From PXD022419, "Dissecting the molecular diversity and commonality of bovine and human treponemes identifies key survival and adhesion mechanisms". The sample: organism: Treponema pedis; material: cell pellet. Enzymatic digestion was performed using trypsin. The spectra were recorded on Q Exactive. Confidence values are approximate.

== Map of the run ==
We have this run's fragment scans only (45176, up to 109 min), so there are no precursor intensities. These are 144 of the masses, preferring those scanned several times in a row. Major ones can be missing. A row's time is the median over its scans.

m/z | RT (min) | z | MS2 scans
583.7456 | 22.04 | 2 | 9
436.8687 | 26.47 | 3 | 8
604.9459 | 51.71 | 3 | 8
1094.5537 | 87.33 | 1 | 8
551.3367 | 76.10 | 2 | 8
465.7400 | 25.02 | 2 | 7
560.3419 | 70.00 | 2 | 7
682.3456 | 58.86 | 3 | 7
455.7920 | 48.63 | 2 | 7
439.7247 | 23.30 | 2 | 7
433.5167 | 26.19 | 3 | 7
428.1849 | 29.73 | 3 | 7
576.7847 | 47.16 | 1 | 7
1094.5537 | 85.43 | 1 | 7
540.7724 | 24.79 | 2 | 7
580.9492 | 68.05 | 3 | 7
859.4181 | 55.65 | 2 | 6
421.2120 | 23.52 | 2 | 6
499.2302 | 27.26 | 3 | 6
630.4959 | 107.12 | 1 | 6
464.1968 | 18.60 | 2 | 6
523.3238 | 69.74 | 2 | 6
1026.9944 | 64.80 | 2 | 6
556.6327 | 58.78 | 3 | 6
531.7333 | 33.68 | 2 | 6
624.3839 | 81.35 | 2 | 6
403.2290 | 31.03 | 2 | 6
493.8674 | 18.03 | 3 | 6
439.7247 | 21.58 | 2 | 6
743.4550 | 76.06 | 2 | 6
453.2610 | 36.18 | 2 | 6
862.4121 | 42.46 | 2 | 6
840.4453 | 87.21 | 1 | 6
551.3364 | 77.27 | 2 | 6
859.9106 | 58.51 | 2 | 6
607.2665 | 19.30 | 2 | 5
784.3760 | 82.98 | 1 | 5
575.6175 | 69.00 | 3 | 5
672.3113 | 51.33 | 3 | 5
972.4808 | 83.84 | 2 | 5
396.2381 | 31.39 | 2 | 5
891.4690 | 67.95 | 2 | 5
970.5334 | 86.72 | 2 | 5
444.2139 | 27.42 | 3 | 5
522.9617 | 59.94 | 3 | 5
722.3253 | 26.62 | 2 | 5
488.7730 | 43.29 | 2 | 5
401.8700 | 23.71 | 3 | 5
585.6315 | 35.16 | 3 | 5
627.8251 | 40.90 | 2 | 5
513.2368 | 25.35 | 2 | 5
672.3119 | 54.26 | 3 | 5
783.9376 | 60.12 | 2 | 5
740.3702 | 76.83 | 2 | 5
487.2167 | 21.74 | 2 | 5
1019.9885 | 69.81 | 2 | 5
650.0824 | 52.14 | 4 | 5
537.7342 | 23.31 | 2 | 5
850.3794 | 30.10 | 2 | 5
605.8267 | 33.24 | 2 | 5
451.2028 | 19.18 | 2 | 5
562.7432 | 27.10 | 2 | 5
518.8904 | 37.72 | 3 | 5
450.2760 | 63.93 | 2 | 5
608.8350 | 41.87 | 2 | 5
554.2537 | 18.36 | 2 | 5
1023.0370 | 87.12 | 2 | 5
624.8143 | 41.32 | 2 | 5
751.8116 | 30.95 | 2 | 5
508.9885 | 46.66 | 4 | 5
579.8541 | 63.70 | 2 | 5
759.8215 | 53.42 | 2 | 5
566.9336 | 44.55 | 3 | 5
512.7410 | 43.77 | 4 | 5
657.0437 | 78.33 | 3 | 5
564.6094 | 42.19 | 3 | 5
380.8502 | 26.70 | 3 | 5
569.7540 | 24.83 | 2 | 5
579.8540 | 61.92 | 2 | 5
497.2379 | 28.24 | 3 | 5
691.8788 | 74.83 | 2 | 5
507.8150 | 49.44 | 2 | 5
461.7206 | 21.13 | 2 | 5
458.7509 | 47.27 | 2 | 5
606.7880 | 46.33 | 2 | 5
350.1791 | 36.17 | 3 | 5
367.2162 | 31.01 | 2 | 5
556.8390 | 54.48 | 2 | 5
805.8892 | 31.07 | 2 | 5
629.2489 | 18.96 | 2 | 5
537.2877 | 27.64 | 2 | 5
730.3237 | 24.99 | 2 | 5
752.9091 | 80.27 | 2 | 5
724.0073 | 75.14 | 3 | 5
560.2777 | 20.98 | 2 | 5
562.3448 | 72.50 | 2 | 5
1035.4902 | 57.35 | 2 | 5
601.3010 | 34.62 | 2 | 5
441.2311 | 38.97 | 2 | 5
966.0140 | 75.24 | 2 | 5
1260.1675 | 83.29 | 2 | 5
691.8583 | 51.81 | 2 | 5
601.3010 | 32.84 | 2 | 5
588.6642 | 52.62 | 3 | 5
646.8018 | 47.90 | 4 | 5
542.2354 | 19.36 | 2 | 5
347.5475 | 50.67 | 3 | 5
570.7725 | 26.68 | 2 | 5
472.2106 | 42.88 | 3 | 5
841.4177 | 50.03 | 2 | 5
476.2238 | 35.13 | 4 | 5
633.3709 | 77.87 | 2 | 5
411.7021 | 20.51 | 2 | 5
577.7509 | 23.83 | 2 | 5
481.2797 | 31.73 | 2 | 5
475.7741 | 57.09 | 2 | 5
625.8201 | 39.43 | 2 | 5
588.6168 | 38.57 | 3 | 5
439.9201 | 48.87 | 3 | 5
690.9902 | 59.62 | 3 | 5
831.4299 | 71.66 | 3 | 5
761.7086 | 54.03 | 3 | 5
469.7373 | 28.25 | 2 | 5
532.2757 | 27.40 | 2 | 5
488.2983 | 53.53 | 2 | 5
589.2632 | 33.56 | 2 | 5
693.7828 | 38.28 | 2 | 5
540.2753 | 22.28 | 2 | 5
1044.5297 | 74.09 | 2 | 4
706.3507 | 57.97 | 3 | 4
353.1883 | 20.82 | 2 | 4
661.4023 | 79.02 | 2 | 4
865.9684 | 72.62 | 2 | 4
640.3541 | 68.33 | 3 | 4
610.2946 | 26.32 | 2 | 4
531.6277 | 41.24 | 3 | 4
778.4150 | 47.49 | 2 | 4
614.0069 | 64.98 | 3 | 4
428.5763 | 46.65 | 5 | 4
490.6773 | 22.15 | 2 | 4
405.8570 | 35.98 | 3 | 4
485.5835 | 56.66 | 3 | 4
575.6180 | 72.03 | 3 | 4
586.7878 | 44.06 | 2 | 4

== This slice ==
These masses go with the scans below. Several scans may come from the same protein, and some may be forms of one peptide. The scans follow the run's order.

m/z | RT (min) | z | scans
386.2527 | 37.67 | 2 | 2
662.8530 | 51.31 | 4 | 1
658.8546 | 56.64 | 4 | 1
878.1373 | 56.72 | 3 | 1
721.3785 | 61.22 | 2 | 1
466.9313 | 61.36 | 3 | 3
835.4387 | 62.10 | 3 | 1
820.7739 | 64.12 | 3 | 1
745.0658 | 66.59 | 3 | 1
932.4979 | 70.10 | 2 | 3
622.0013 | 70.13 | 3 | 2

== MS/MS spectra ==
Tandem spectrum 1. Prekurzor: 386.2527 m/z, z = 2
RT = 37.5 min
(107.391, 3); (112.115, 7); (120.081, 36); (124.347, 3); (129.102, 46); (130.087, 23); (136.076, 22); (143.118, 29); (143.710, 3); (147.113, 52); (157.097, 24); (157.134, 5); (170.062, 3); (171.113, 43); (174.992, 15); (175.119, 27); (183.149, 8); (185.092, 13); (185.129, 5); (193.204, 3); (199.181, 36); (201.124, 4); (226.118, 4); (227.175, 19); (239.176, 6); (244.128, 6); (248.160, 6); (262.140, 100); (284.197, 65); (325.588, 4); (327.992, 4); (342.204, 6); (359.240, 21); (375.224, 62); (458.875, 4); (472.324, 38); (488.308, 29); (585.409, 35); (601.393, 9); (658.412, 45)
Annotated peaks:
* 147.11 = y(1)
* 262.14 = y(2)
* 375.22 = y(3)
* 488.31 = y(4)
* 601.39 = y(5)
* 658.41 = y(6)
* 171.11 = b(2)
* 284.20 = b(3)
* 129.10 = y(1)-H2O
* 130.09 = y(1)-NH3
* 244.13 = y(2)-H2O
* 143.12 = a(2)
* 199.18 = int. II-CO
* 227.18 = int. II
* 342.20 = int. IID
Possible identities: {"IGIIIDK": "99%"}
Protein: Purine-binding chemotaxis protein (cheW-2, S6A4K9, Treponema pedis)

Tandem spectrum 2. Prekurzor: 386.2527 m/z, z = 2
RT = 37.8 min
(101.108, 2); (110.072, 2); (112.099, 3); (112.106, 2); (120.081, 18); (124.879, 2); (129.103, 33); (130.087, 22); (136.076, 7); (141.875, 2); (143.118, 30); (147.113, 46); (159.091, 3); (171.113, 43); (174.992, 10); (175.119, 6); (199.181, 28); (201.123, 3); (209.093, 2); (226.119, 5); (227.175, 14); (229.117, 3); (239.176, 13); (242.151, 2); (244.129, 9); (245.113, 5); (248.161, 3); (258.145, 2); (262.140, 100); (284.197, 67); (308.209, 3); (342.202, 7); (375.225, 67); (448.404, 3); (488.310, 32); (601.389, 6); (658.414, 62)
The same precursor as scan 1 and at about the same time. Shared peaks include that scan's b(2), b(3), y(1), y(2), y(3), y(4), y(5) and y(6).
Annotated peaks:
* 147.11 = y(1)
* 262.14 = y(2)
* 375.23 = y(3)
* 488.31 = y(4)
* 601.39 = y(5)
* 658.41 = y(6)
* 171.11 = b(2)
* 284.20 = b(3)
* 129.10 = y(1)-H2O
* 130.09 = y(1)-NH3
* 244.13 = y(2)-H2O
* 245.11 = y(2)-NH3
* 143.12 = a(2)
* 199.18 = int. II-CO
* 201.12 = int. ID-CO
* 227.18 = int. II
* 229.12 = int. ID
* 342.20 = int. IID
* 101.11 = imm K
Possible identities: {"IGIIIDK": "99%"}
Protein: Purine-binding chemotaxis protein (cheW-2, S6A4K9, Treponema pedis)

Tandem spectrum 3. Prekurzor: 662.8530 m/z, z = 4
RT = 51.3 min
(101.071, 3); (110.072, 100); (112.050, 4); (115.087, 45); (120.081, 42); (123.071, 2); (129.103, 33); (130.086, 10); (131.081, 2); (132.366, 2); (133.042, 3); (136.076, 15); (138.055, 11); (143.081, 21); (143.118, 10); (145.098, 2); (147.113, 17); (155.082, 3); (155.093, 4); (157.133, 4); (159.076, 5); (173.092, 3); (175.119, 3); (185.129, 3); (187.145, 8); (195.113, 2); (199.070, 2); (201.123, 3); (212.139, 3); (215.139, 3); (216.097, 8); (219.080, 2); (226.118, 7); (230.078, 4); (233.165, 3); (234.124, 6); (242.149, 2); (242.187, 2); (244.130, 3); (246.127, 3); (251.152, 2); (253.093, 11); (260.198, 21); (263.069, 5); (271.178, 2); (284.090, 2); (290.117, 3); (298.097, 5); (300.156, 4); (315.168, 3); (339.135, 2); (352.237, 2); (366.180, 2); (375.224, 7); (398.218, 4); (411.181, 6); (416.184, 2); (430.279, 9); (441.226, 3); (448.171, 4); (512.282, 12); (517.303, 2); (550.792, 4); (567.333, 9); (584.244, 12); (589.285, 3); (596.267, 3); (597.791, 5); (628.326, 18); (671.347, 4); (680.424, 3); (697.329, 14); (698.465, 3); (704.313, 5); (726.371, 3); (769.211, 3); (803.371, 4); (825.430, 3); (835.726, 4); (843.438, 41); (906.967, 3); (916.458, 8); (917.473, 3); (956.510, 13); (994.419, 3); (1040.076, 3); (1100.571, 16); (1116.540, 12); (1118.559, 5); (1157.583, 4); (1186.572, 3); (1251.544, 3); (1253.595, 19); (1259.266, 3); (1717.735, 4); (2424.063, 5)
Annotated peaks:
* 175.12 = y(1)
* 430.28 = y(4)
* 567.33 = y(5)
* 680.42 = y(6)
* 1100.57 = y(10)
* 550.79 = y(10)^2
* 628.33 = b(5)
* 597.79 = b(10)^2
* 825.43 = b(23)^3
* 589.29 = b(10)-NH3^2
* 242.15 = int. IAG
* 101.07 = imm Q
* 110.07 = imm H
* 136.08 = imm Y
Possible identities: {"KEEIQPPPQM[Oxidation]IAGIGAEYIHGVVR": "90%"}
Protein: Purine-binding chemotaxis protein (cheW-2, S6A4K9, Treponema pedis)
Probably mixed in: AAM[Oxidation]DNADKDAIFLHC[Carbamidomethyl]LPSFHDLK/4 at m/z 662.07, with b(2) 143.08, y(1) 147.11, b(3) 290.12, y(3) 375.22, y(4) 512.28, y(8) 956.51, y(9) 1116.54, y(10) 1253.60

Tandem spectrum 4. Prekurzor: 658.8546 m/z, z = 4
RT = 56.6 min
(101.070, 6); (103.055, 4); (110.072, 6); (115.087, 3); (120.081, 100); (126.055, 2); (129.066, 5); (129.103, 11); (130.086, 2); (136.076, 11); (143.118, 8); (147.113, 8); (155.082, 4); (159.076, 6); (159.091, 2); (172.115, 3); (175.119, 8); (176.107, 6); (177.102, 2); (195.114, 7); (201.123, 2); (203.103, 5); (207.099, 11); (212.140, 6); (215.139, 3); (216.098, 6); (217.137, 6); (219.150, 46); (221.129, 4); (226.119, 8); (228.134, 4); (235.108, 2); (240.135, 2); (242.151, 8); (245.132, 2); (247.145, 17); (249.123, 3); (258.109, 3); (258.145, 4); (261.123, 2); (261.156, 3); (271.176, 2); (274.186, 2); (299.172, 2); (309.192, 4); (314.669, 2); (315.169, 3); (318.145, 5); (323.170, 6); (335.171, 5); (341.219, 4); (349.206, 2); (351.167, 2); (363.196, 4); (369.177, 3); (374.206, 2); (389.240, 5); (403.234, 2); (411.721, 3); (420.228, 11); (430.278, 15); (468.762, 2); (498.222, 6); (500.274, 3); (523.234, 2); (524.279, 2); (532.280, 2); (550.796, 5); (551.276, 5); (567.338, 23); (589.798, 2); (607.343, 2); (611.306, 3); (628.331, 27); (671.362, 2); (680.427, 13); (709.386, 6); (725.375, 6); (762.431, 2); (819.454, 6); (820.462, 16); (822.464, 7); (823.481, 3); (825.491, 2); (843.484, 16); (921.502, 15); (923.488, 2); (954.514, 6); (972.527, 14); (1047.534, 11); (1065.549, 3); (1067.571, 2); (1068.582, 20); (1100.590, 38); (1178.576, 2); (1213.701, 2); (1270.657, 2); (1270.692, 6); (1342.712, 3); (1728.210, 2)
Against scan 3, this peptide measures about 15.99 Da lighter. The peaks in common include that scan's b(5), y(1), y(4), y(5), y(6), y(10) and y(10)^2. Shifted by that mass, divided by the ion's charge: scan 3's b(10)^2 to 589.80.
Annotated peaks:
* 175.12 = y(1)
* 274.19 = y(2)
* 430.28 = y(4)
* 567.34 = y(5)
* 680.43 = y(6)
* 843.48 = y(7)
* 972.53 = y(8)
* 1100.59 = y(10)
* 550.80 = y(10)^2
* 607.34 = y(11)^2
* 1270.69 = y(12)
* 671.36 = y(13)^2
* 954.51 = y(18)^2
* 258.15 = b(2)
* 500.27 = b(4)
* 628.33 = b(5)
* 314.67 = b(5)^2
* 725.38 = b(6)
* 363.20 = b(6)^2
* 411.72 = b(7)^2
* 524.28 = b(9)^2
* 1178.58 = b(10)
* 589.80 = b(10)^2
* 240.14 = b(2)-H2O
* 369.18 = b(3)-H2O
* 611.31 = b(5)-NH3
* 228.13 = int. GIG
* 242.15 = int. IAG
* 258.11 = int. GAE
* 299.17 = int. AGIG
* 323.17 = int. QPP
* 420.23 = int. QPPP
* 101.07 = imm Q
* 110.07 = imm H
* 136.08 = imm Y
Possible identities: {"KEEIQPPPQMIAGIGAEYIHGVVR": "99%"}
Protein: Purine-binding chemotaxis protein (cheW-2, S6A4K9, Treponema pedis)

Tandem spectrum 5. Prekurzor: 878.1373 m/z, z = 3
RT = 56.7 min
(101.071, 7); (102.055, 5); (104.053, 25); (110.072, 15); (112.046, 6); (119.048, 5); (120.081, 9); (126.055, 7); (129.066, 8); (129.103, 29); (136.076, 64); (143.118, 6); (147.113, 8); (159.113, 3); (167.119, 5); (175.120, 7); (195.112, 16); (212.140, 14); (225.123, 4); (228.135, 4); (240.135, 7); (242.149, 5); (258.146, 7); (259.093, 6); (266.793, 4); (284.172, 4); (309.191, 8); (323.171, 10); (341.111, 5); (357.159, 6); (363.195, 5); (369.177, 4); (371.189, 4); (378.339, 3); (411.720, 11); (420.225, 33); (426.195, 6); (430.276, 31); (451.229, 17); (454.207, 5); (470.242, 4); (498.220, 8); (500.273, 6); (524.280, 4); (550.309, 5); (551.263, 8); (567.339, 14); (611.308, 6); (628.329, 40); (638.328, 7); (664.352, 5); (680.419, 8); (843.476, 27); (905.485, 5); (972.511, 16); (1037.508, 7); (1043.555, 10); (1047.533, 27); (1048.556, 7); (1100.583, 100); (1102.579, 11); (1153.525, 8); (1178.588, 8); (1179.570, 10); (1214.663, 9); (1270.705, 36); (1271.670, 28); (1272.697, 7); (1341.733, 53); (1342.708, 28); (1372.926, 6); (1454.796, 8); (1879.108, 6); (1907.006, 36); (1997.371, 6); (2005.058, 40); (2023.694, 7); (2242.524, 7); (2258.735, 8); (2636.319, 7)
Same neutral mass as scan 4, at another charge and at about the same time. Shared peaks include that scan's y(1), y(4), y(5), y(6), y(7), y(8), y(10) and y(12).
Annotated peaks:
* 175.12 = y(1)
* 430.28 = y(4)
* 567.34 = y(5)
* 284.17 = y(5)^2
* 680.42 = y(6)
* 843.48 = y(7)
* 972.51 = y(8)
* 1043.56 = y(9)
* 1100.58 = y(10)
* 1270.71 = y(12)
* 1341.73 = y(13)
* 1454.80 = y(14)
* 2005.06 = y(19)
* 258.15 = b(2)
* 500.27 = b(4)
* 628.33 = b(5)
* 363.20 = b(6)^2
* 411.72 = b(7)^2
* 1047.53 = b(9)
* 524.28 = b(9)^2
* 1178.59 = b(10)
* 550.31 = y(5)-NH3
* 240.14 = b(2)-H2O
* 369.18 = b(3)-H2O
* 611.31 = b(5)-NH3
* 129.07 = int. AG
* 167.12 = int. PP-CO
* 195.11 = int. PP
* 228.14 = int. GIG
* 242.15 = int. IQ
* 259.09 = int. EE
* 323.17 = int. QPP
* 357.16 = int. PQM
* 371.19 = int. EIQ
* 420.23 = int. QPPP
* 470.24 = int. PQMI
* 551.26 = int. PPPQM
* 638.33 = int. PPQMIA
* 664.35 = int. PPPQMI
* 101.07 = imm Q
* 102.06 = imm E
* 104.05 = imm M
* 110.07 = imm H
* 136.08 = imm Y
Possible identities: {"KEEIQPPPQMIAGIGAEYIHGVVR": "99%"}
Protein: Purine-binding chemotaxis protein (cheW-2, S6A4K9, Treponema pedis)

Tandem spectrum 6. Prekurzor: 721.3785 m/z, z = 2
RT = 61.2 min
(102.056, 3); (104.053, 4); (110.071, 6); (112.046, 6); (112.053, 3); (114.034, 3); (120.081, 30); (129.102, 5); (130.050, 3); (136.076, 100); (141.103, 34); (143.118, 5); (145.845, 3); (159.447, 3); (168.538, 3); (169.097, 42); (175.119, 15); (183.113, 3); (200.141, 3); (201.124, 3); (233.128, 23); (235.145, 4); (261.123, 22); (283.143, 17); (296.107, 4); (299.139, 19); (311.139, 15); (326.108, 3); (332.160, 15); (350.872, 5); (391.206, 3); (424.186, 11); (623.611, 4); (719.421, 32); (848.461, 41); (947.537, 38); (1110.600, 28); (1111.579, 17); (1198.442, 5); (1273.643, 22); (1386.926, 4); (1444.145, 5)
Annotated peaks:
* 175.12 = y(1)
* 719.42 = y(6)
* 848.46 = y(7)
* 947.54 = y(8)
* 1110.60 = y(9)
* 1273.64 = y(10)
* 169.10 = b(2)
* 332.16 = b(3)
* 141.10 = a(2)
* 233.13 = int. PY-CO
* 261.12 = int. PY
* 424.19 = int. PYY
* 102.06 = imm E
* 120.08 = imm F
* 136.08 = imm Y
Possible identities: {"APYYVEGIFNLR": "99%"}
Protein: Purine-binding chemotaxis protein (cheW-2, S6A4K9, Treponema pedis)

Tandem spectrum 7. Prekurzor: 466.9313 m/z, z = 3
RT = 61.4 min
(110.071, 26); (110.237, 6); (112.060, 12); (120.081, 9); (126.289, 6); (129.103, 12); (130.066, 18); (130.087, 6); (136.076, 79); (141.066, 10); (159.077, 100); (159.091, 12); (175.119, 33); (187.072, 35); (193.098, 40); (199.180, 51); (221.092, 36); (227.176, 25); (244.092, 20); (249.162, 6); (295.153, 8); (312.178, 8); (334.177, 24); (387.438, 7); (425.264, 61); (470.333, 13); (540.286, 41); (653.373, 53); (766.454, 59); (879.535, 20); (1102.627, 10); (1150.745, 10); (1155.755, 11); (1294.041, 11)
Annotated peaks:
* 175.12 = y(1)
* 312.18 = y(2)
* 425.26 = y(3)
* 540.29 = y(4)
* 653.37 = y(5)
* 766.45 = y(6)
* 879.54 = y(7)
* 187.07 = b(2)
* 244.09 = b(3)
* 295.15 = y(2)-NH3
* 159.08 = a(2)
* 193.10 = int. GY-CO
* 199.18 = int. LI-CO
* 221.09 = int. GY
* 227.18 = int. LI
* 334.18 = int. GYL
* 110.07 = imm H
* 136.08 = imm Y
Possible identities: {"DAGYLILLDIHR": "99%"}
Protein: Purine-binding chemotaxis protein (cheW-2, S6A4K9, Treponema pedis)

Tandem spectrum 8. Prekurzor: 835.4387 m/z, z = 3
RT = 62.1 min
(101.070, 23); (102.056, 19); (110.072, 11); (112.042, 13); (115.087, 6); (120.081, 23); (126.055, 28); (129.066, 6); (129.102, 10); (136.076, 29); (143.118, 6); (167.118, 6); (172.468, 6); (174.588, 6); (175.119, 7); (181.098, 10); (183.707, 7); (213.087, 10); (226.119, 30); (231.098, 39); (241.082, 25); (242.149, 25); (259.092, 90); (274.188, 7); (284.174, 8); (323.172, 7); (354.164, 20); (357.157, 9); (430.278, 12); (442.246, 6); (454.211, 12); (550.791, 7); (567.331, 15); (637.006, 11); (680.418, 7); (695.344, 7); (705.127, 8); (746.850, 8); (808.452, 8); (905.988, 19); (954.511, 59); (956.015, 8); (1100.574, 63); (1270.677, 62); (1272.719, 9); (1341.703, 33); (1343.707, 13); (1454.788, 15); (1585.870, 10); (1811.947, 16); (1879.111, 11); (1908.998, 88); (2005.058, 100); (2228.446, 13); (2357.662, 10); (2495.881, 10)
Against scan 4, the neutral mass is about 128.10 Da lighter. The peaks in common include that scan's y(2), y(4), y(5), y(6), y(10), y(10)^2, y(12) and y(18)^2.
Annotated peaks:
* 175.12 = y(1)
* 274.19 = y(2)
* 430.28 = y(4)
* 567.33 = y(5)
* 284.17 = y(5)^2
* 680.42 = y(6)
* 1100.57 = y(10)
* 550.79 = y(10)^2
* 1270.68 = y(12)
* 1341.70 = y(13)
* 1454.79 = y(14)
* 1585.87 = y(15)
* 905.99 = y(17)^2
* 954.51 = y(18)^2
* 2005.06 = y(19)
* 259.09 = b(2)
* 241.08 = b(2)-H2O
* 354.16 = b(3)-H2O
* 102.06 = a(1)
* 231.10 = a(2)
* 129.07 = int. AG
* 226.12 = int. QP
* 242.15 = int. IQ
* 323.17 = int. QPP
* 357.16 = int. PQM
* 454.21 = int. PPQM
* 101.07 = imm Q
* 110.07 = imm H
* 136.08 = imm Y
Possible identities: {"EEIQPPPQMIAGIGAEYIHGVVR": "99%"}
Protein: Purine-binding chemotaxis protein (cheW-2, S6A4K9, Treponema pedis)

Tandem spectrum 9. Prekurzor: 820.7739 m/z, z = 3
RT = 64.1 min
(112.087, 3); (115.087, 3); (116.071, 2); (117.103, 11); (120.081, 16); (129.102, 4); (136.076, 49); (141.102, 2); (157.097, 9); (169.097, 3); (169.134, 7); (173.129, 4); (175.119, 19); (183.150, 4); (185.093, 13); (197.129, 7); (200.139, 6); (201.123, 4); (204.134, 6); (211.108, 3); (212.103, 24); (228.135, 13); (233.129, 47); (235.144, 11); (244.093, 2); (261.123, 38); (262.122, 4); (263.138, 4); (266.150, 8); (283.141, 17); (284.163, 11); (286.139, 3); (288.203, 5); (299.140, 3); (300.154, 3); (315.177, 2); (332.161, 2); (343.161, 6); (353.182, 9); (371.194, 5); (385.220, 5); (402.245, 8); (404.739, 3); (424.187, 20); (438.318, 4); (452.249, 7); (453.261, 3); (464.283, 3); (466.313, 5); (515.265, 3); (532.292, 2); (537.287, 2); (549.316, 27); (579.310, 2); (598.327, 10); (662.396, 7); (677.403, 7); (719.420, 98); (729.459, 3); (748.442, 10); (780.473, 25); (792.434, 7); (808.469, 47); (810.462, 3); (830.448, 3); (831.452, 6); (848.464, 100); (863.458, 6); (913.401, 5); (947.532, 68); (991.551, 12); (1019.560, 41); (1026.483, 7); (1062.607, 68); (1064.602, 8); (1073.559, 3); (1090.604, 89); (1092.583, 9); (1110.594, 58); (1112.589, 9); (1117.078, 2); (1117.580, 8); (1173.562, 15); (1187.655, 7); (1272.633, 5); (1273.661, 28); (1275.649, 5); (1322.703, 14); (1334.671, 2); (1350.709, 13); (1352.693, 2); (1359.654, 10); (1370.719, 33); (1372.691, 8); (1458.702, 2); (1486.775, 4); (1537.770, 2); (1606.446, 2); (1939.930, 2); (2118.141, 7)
Relative to scan 6, this peptide measures about 1018.56 Da heavier. Recurring here: that scan's y(1), y(6), y(7), y(8), y(9) and y(10). Shifted by that mass: scan 6's b(2) to 1187.66 (b(11) here), b(3) to 1350.71 (b(12) here).
Annotated peaks:
* 175.12 = y(1)
* 288.20 = y(2)
* 402.25 = y(3)
* 549.32 = y(4)
* 662.40 = y(5)
* 719.42 = y(6)
* 848.46 = y(7)
* 947.53 = y(8)
* 1110.59 = y(9)
* 1273.66 = y(10)
* 1370.72 = y(11)
* 2118.14 = y(18)
* 1117.08 = y(19)^2
* 228.14 = b(2)
* 343.16 = b(3)
* 598.33 = b(5)
* 808.47 = b(7)
* 404.74 = b(7)^2
* 453.26 = b(8)^2
* 1019.56 = b(9)
* 1090.60 = b(10)
* 1187.66 = b(11)
* 1350.71 = b(12)
* 385.22 = y(3)-NH3
* 532.29 = y(4)-NH3
* 830.45 = y(7)-H2O
* 1092.58 = y(9)-H2O
* 1352.69 = y(11)-H2O
* 1537.77 = y(13)-H2O
* 211.11 = b(2)-NH3
* 1073.56 = b(10)-NH3
* 537.29 = b(10)-NH3^2
* 200.14 = a(2)
* 780.47 = a(7)
* 1062.61 = a(10)
* 141.10 = int. AP-CO
* 169.10 = int. AP
* 212.10 = int. PN
* 233.13 = int. PY-CO
* 235.14 = int. YV-CO
* 244.09 = int. QD
* 261.12 = int. PY
* 263.14 = int. YV
* 283.14 = int. PNA
* 286.14 = int. VEG
* 300.15 = int. EGI
* 332.16 = int. APY
* 424.19 = int. PYY
* 466.31 = int. VRPI
* 112.09 = imm R-NH3
* 120.08 = imm F
* 136.08 = imm Y
Possible identities: {"VQDVRPIPNAPYYVEGIFNLR": "99%"}
Protein: Purine-binding chemotaxis protein (cheW-2, S6A4K9, Treponema pedis)

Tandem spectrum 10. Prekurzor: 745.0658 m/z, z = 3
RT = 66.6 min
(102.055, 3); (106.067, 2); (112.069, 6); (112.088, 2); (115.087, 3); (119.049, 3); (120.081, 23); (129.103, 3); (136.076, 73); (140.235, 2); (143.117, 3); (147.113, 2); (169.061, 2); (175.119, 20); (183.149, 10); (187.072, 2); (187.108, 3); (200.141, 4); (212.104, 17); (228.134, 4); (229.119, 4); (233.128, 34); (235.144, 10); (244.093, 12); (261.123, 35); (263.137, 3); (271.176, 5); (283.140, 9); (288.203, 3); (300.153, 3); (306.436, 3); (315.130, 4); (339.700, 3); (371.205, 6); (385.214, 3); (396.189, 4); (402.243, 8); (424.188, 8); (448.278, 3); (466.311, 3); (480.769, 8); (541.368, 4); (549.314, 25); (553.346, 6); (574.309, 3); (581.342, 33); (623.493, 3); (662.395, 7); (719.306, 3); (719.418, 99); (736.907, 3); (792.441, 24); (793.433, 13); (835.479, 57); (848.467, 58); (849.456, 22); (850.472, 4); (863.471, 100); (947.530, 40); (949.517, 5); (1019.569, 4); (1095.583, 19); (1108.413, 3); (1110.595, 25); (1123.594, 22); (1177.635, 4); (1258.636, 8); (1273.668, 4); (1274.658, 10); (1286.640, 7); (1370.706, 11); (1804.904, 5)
Relative to scan 9, this peptide measures about 227.12 Da lighter. Shared peaks include that scan's y(4), y(5), y(6), y(7), y(8), y(9), y(10) and y(11). Moved by the same mass, divided by the ion's charge: that scan's b(5) to 371.21 (b(3) here), b(7) to 581.34 (b(5) here), b(8)^2 to 339.70 (b(6)^2 here), b(9) to 792.44 (b(7) here), b(10) to 863.47 (b(8) here).
Annotated peaks:
* 175.12 = y(1)
* 288.20 = y(2)
* 402.24 = y(3)
* 549.31 = y(4)
* 662.40 = y(5)
* 719.42 = y(6)
* 848.47 = y(7)
* 947.53 = y(8)
* 1110.60 = y(9)
* 1273.67 = y(10)
* 1370.71 = y(11)
* 371.21 = b(3)
* 581.34 = b(5)
* 339.70 = b(6)^2
* 792.44 = b(7)
* 863.47 = b(8)
* 480.77 = b(9)^2
* 1123.59 = b(10)
* 1286.64 = b(11)
* 271.18 = y(2)-NH3
* 385.21 = y(3)-NH3
* 187.11 = a(2)
* 553.35 = a(5)
* 835.48 = a(8)
* 169.06 = int. EG-H2O
* 187.07 = int. EG
* 200.14 = int. NL-CO
* 212.10 = int. PN
* 228.13 = int. NL
* 229.12 = int. VE
* 233.13 = int. PY-CO
* 235.14 = int. YV-CO
* 261.12 = int. PY
* 263.14 = int. YV
* 283.14 = int. PNA
* 300.15 = int. EGI
* 424.19 = int. PYY
* 466.31 = int. VRPI
* 102.06 = imm E
* 112.09 = imm R-NH3
* 120.08 = imm F
* 136.08 = imm Y
Possible identities: {"DVRPIPNAPYYVEGIFNLR": "99%"}
Protein: Purine-binding chemotaxis protein (cheW-2, S6A4K9, Treponema pedis)

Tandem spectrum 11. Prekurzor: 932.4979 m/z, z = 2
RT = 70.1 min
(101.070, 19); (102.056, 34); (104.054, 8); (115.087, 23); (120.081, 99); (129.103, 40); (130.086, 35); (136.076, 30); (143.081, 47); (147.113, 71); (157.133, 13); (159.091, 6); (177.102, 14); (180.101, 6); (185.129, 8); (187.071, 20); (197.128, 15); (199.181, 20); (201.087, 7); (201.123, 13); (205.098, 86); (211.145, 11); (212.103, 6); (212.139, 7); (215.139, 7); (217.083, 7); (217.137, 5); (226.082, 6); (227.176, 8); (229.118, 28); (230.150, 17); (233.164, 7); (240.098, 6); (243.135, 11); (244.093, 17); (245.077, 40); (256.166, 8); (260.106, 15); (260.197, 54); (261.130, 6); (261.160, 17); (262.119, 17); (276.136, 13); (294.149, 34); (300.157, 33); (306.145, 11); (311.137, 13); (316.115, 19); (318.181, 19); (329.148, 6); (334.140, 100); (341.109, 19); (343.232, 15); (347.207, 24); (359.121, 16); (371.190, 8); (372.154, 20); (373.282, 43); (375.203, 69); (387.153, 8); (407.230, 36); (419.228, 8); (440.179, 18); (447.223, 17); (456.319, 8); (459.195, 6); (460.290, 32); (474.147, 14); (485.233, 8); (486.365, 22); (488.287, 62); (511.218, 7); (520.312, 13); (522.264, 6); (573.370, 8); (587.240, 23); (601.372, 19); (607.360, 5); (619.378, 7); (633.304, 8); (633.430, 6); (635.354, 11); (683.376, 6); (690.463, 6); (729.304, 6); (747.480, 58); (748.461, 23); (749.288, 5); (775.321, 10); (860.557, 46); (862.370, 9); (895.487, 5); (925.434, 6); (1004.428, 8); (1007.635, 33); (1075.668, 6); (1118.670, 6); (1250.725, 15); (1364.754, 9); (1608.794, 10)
Annotated peaks:
* 147.11 = y(1)
* 260.20 = y(2)
* 373.28 = y(3)
* 486.37 = y(4)
* 633.43 = y(5)
* 690.46 = y(6)
* 747.48 = y(7)
* 860.56 = y(8)
* 1007.64 = y(9)
* 1250.73 = y(11)
* 1364.75 = y(12)
* 143.08 = b(2)
* 256.17 = b(3)
* 371.19 = b(4)
* 729.30 = b(7)
* 1004.43 = b(9)
* 129.10 = y(1)-H2O
* 130.09 = y(1)-NH3
* 1118.67 = y(10)-NH3
* 115.09 = a(2)
* 262.12 = int. GGF
* 300.16 = int. AID
* 318.18 = int. FLG
* 341.11 = int. DEN-H2O
* 359.12 = int. DEN
* 375.20 = int. FLGG
* 474.15 = int. DEND
* 101.07 = imm Q
* 102.06 = imm E
* 120.08 = imm F
Possible identities: {"AAIDENDQFLGGFIIIK": "99%"}
Protein: Purine-binding chemotaxis protein (cheW-2, S6A4K9, Treponema pedis)
Probably mixed in: FGEIMQQAEFYILM[Oxidation]K/2 at m/z 932.46, with b(2) 205.10, y(2) 294.15, b(3) 334.14, y(3) 407.23, b(4) 447.22, y(4) 520.31, y(5) 683.38

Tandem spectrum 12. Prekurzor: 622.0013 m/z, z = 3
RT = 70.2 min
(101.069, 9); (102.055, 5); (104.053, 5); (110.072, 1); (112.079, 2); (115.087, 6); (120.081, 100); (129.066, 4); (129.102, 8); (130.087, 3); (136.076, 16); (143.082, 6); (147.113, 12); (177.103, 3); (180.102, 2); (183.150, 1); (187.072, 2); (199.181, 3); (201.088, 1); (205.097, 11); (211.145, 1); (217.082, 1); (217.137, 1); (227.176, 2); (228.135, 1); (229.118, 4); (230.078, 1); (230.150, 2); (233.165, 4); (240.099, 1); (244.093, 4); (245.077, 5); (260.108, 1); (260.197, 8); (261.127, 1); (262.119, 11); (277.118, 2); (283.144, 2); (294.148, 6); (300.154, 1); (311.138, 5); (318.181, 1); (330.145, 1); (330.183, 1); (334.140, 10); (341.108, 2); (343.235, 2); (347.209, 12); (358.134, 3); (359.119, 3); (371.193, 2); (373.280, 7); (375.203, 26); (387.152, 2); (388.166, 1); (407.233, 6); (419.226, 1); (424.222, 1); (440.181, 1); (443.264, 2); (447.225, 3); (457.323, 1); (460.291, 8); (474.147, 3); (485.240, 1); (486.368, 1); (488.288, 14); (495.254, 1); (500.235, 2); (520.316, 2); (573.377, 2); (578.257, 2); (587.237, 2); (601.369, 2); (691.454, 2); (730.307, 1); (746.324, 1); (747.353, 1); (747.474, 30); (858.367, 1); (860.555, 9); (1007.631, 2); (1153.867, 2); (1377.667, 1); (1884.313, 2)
The same neutral mass as scan 11, at another charge and at about the same time. Shared peaks include scan 11's b(4), y(1), y(2), y(3), y(4), y(7), y(8) and y(9).
Annotated peaks:
* 147.11 = y(1)
* 260.20 = y(2)
* 373.28 = y(3)
* 486.37 = y(4)
* 747.47 = y(7)
* 860.56 = y(8)
* 1007.63 = y(9)
* 143.08 = b(2)
* 371.19 = b(4)
* 500.24 = b(5)
* 129.10 = y(1)-H2O
* 130.09 = y(1)-NH3
* 115.09 = a(2)
* 199.18 = int. II-CO
* 217.08 = int. DE-CO
* 227.18 = int. II
* 228.14 = int. LGG
* 229.12 = int. ID
* 230.08 = int. ND
* 244.09 = int. EN
* 245.08 = int. DE
* 262.12 = int. GGF
* 300.15 = int. AID
* 318.18 = int. FLG
* 341.11 = int. DEN-H2O
* 358.13 = int. NDQ
* 359.12 = int. DEN
* 375.20 = int. FLGG
* 474.15 = int. DEND
* 102.06 = imm E
* 120.08 = imm F
Possible identities: {"AAIDENDQFLGGFIIIK": "99%"}
Protein: Purine-binding chemotaxis protein (cheW-2, S6A4K9, Treponema pedis)
Probably mixed in: FGEIMQQAEFYILM[Oxidation]K/3 at m/z 621.97, with b(2) 205.10, y(2) 294.15, b(3) 334.14, y(3) 407.23, b(4) 447.23, y(4) 520.32

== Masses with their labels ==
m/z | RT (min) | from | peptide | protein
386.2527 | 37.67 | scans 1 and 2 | IGIIIDK | cheW-2
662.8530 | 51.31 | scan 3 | KEEIQPPPQM[Oxidation]IAGIGAEYIHGVVR | cheW-2
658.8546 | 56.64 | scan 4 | KEEIQPPPQMIAGIGAEYIHGVVR | cheW-2
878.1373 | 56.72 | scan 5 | KEEIQPPPQMIAGIGAEYIHGVVR | cheW-2
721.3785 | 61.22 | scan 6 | APYYVEGIFNLR | cheW-2
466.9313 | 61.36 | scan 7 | DAGYLILLDIHR | cheW-2
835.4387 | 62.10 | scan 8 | EEIQPPPQMIAGIGAEYIHGVVR | cheW-2
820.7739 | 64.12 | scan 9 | VQDVRPIPNAPYYVEGIFNLR | cheW-2
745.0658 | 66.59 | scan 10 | DVRPIPNAPYYVEGIFNLR | cheW-2
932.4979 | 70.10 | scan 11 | AAIDENDQFLGGFIIIK | cheW-2
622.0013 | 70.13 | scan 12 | AAIDENDQFLGGFIIIK | cheW-2

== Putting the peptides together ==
- Scans 1, 2, 3, 4, 5, 6, 7, 8, 9, 10, 11 and 12: 8 peptides of Purine-binding chemotaxis protein (cheW-2, S6A4K9, Treponema pedis). These scans cover residues 44-64, 82-98, 104-110, 119-142 and 144-155 of its 169 residues.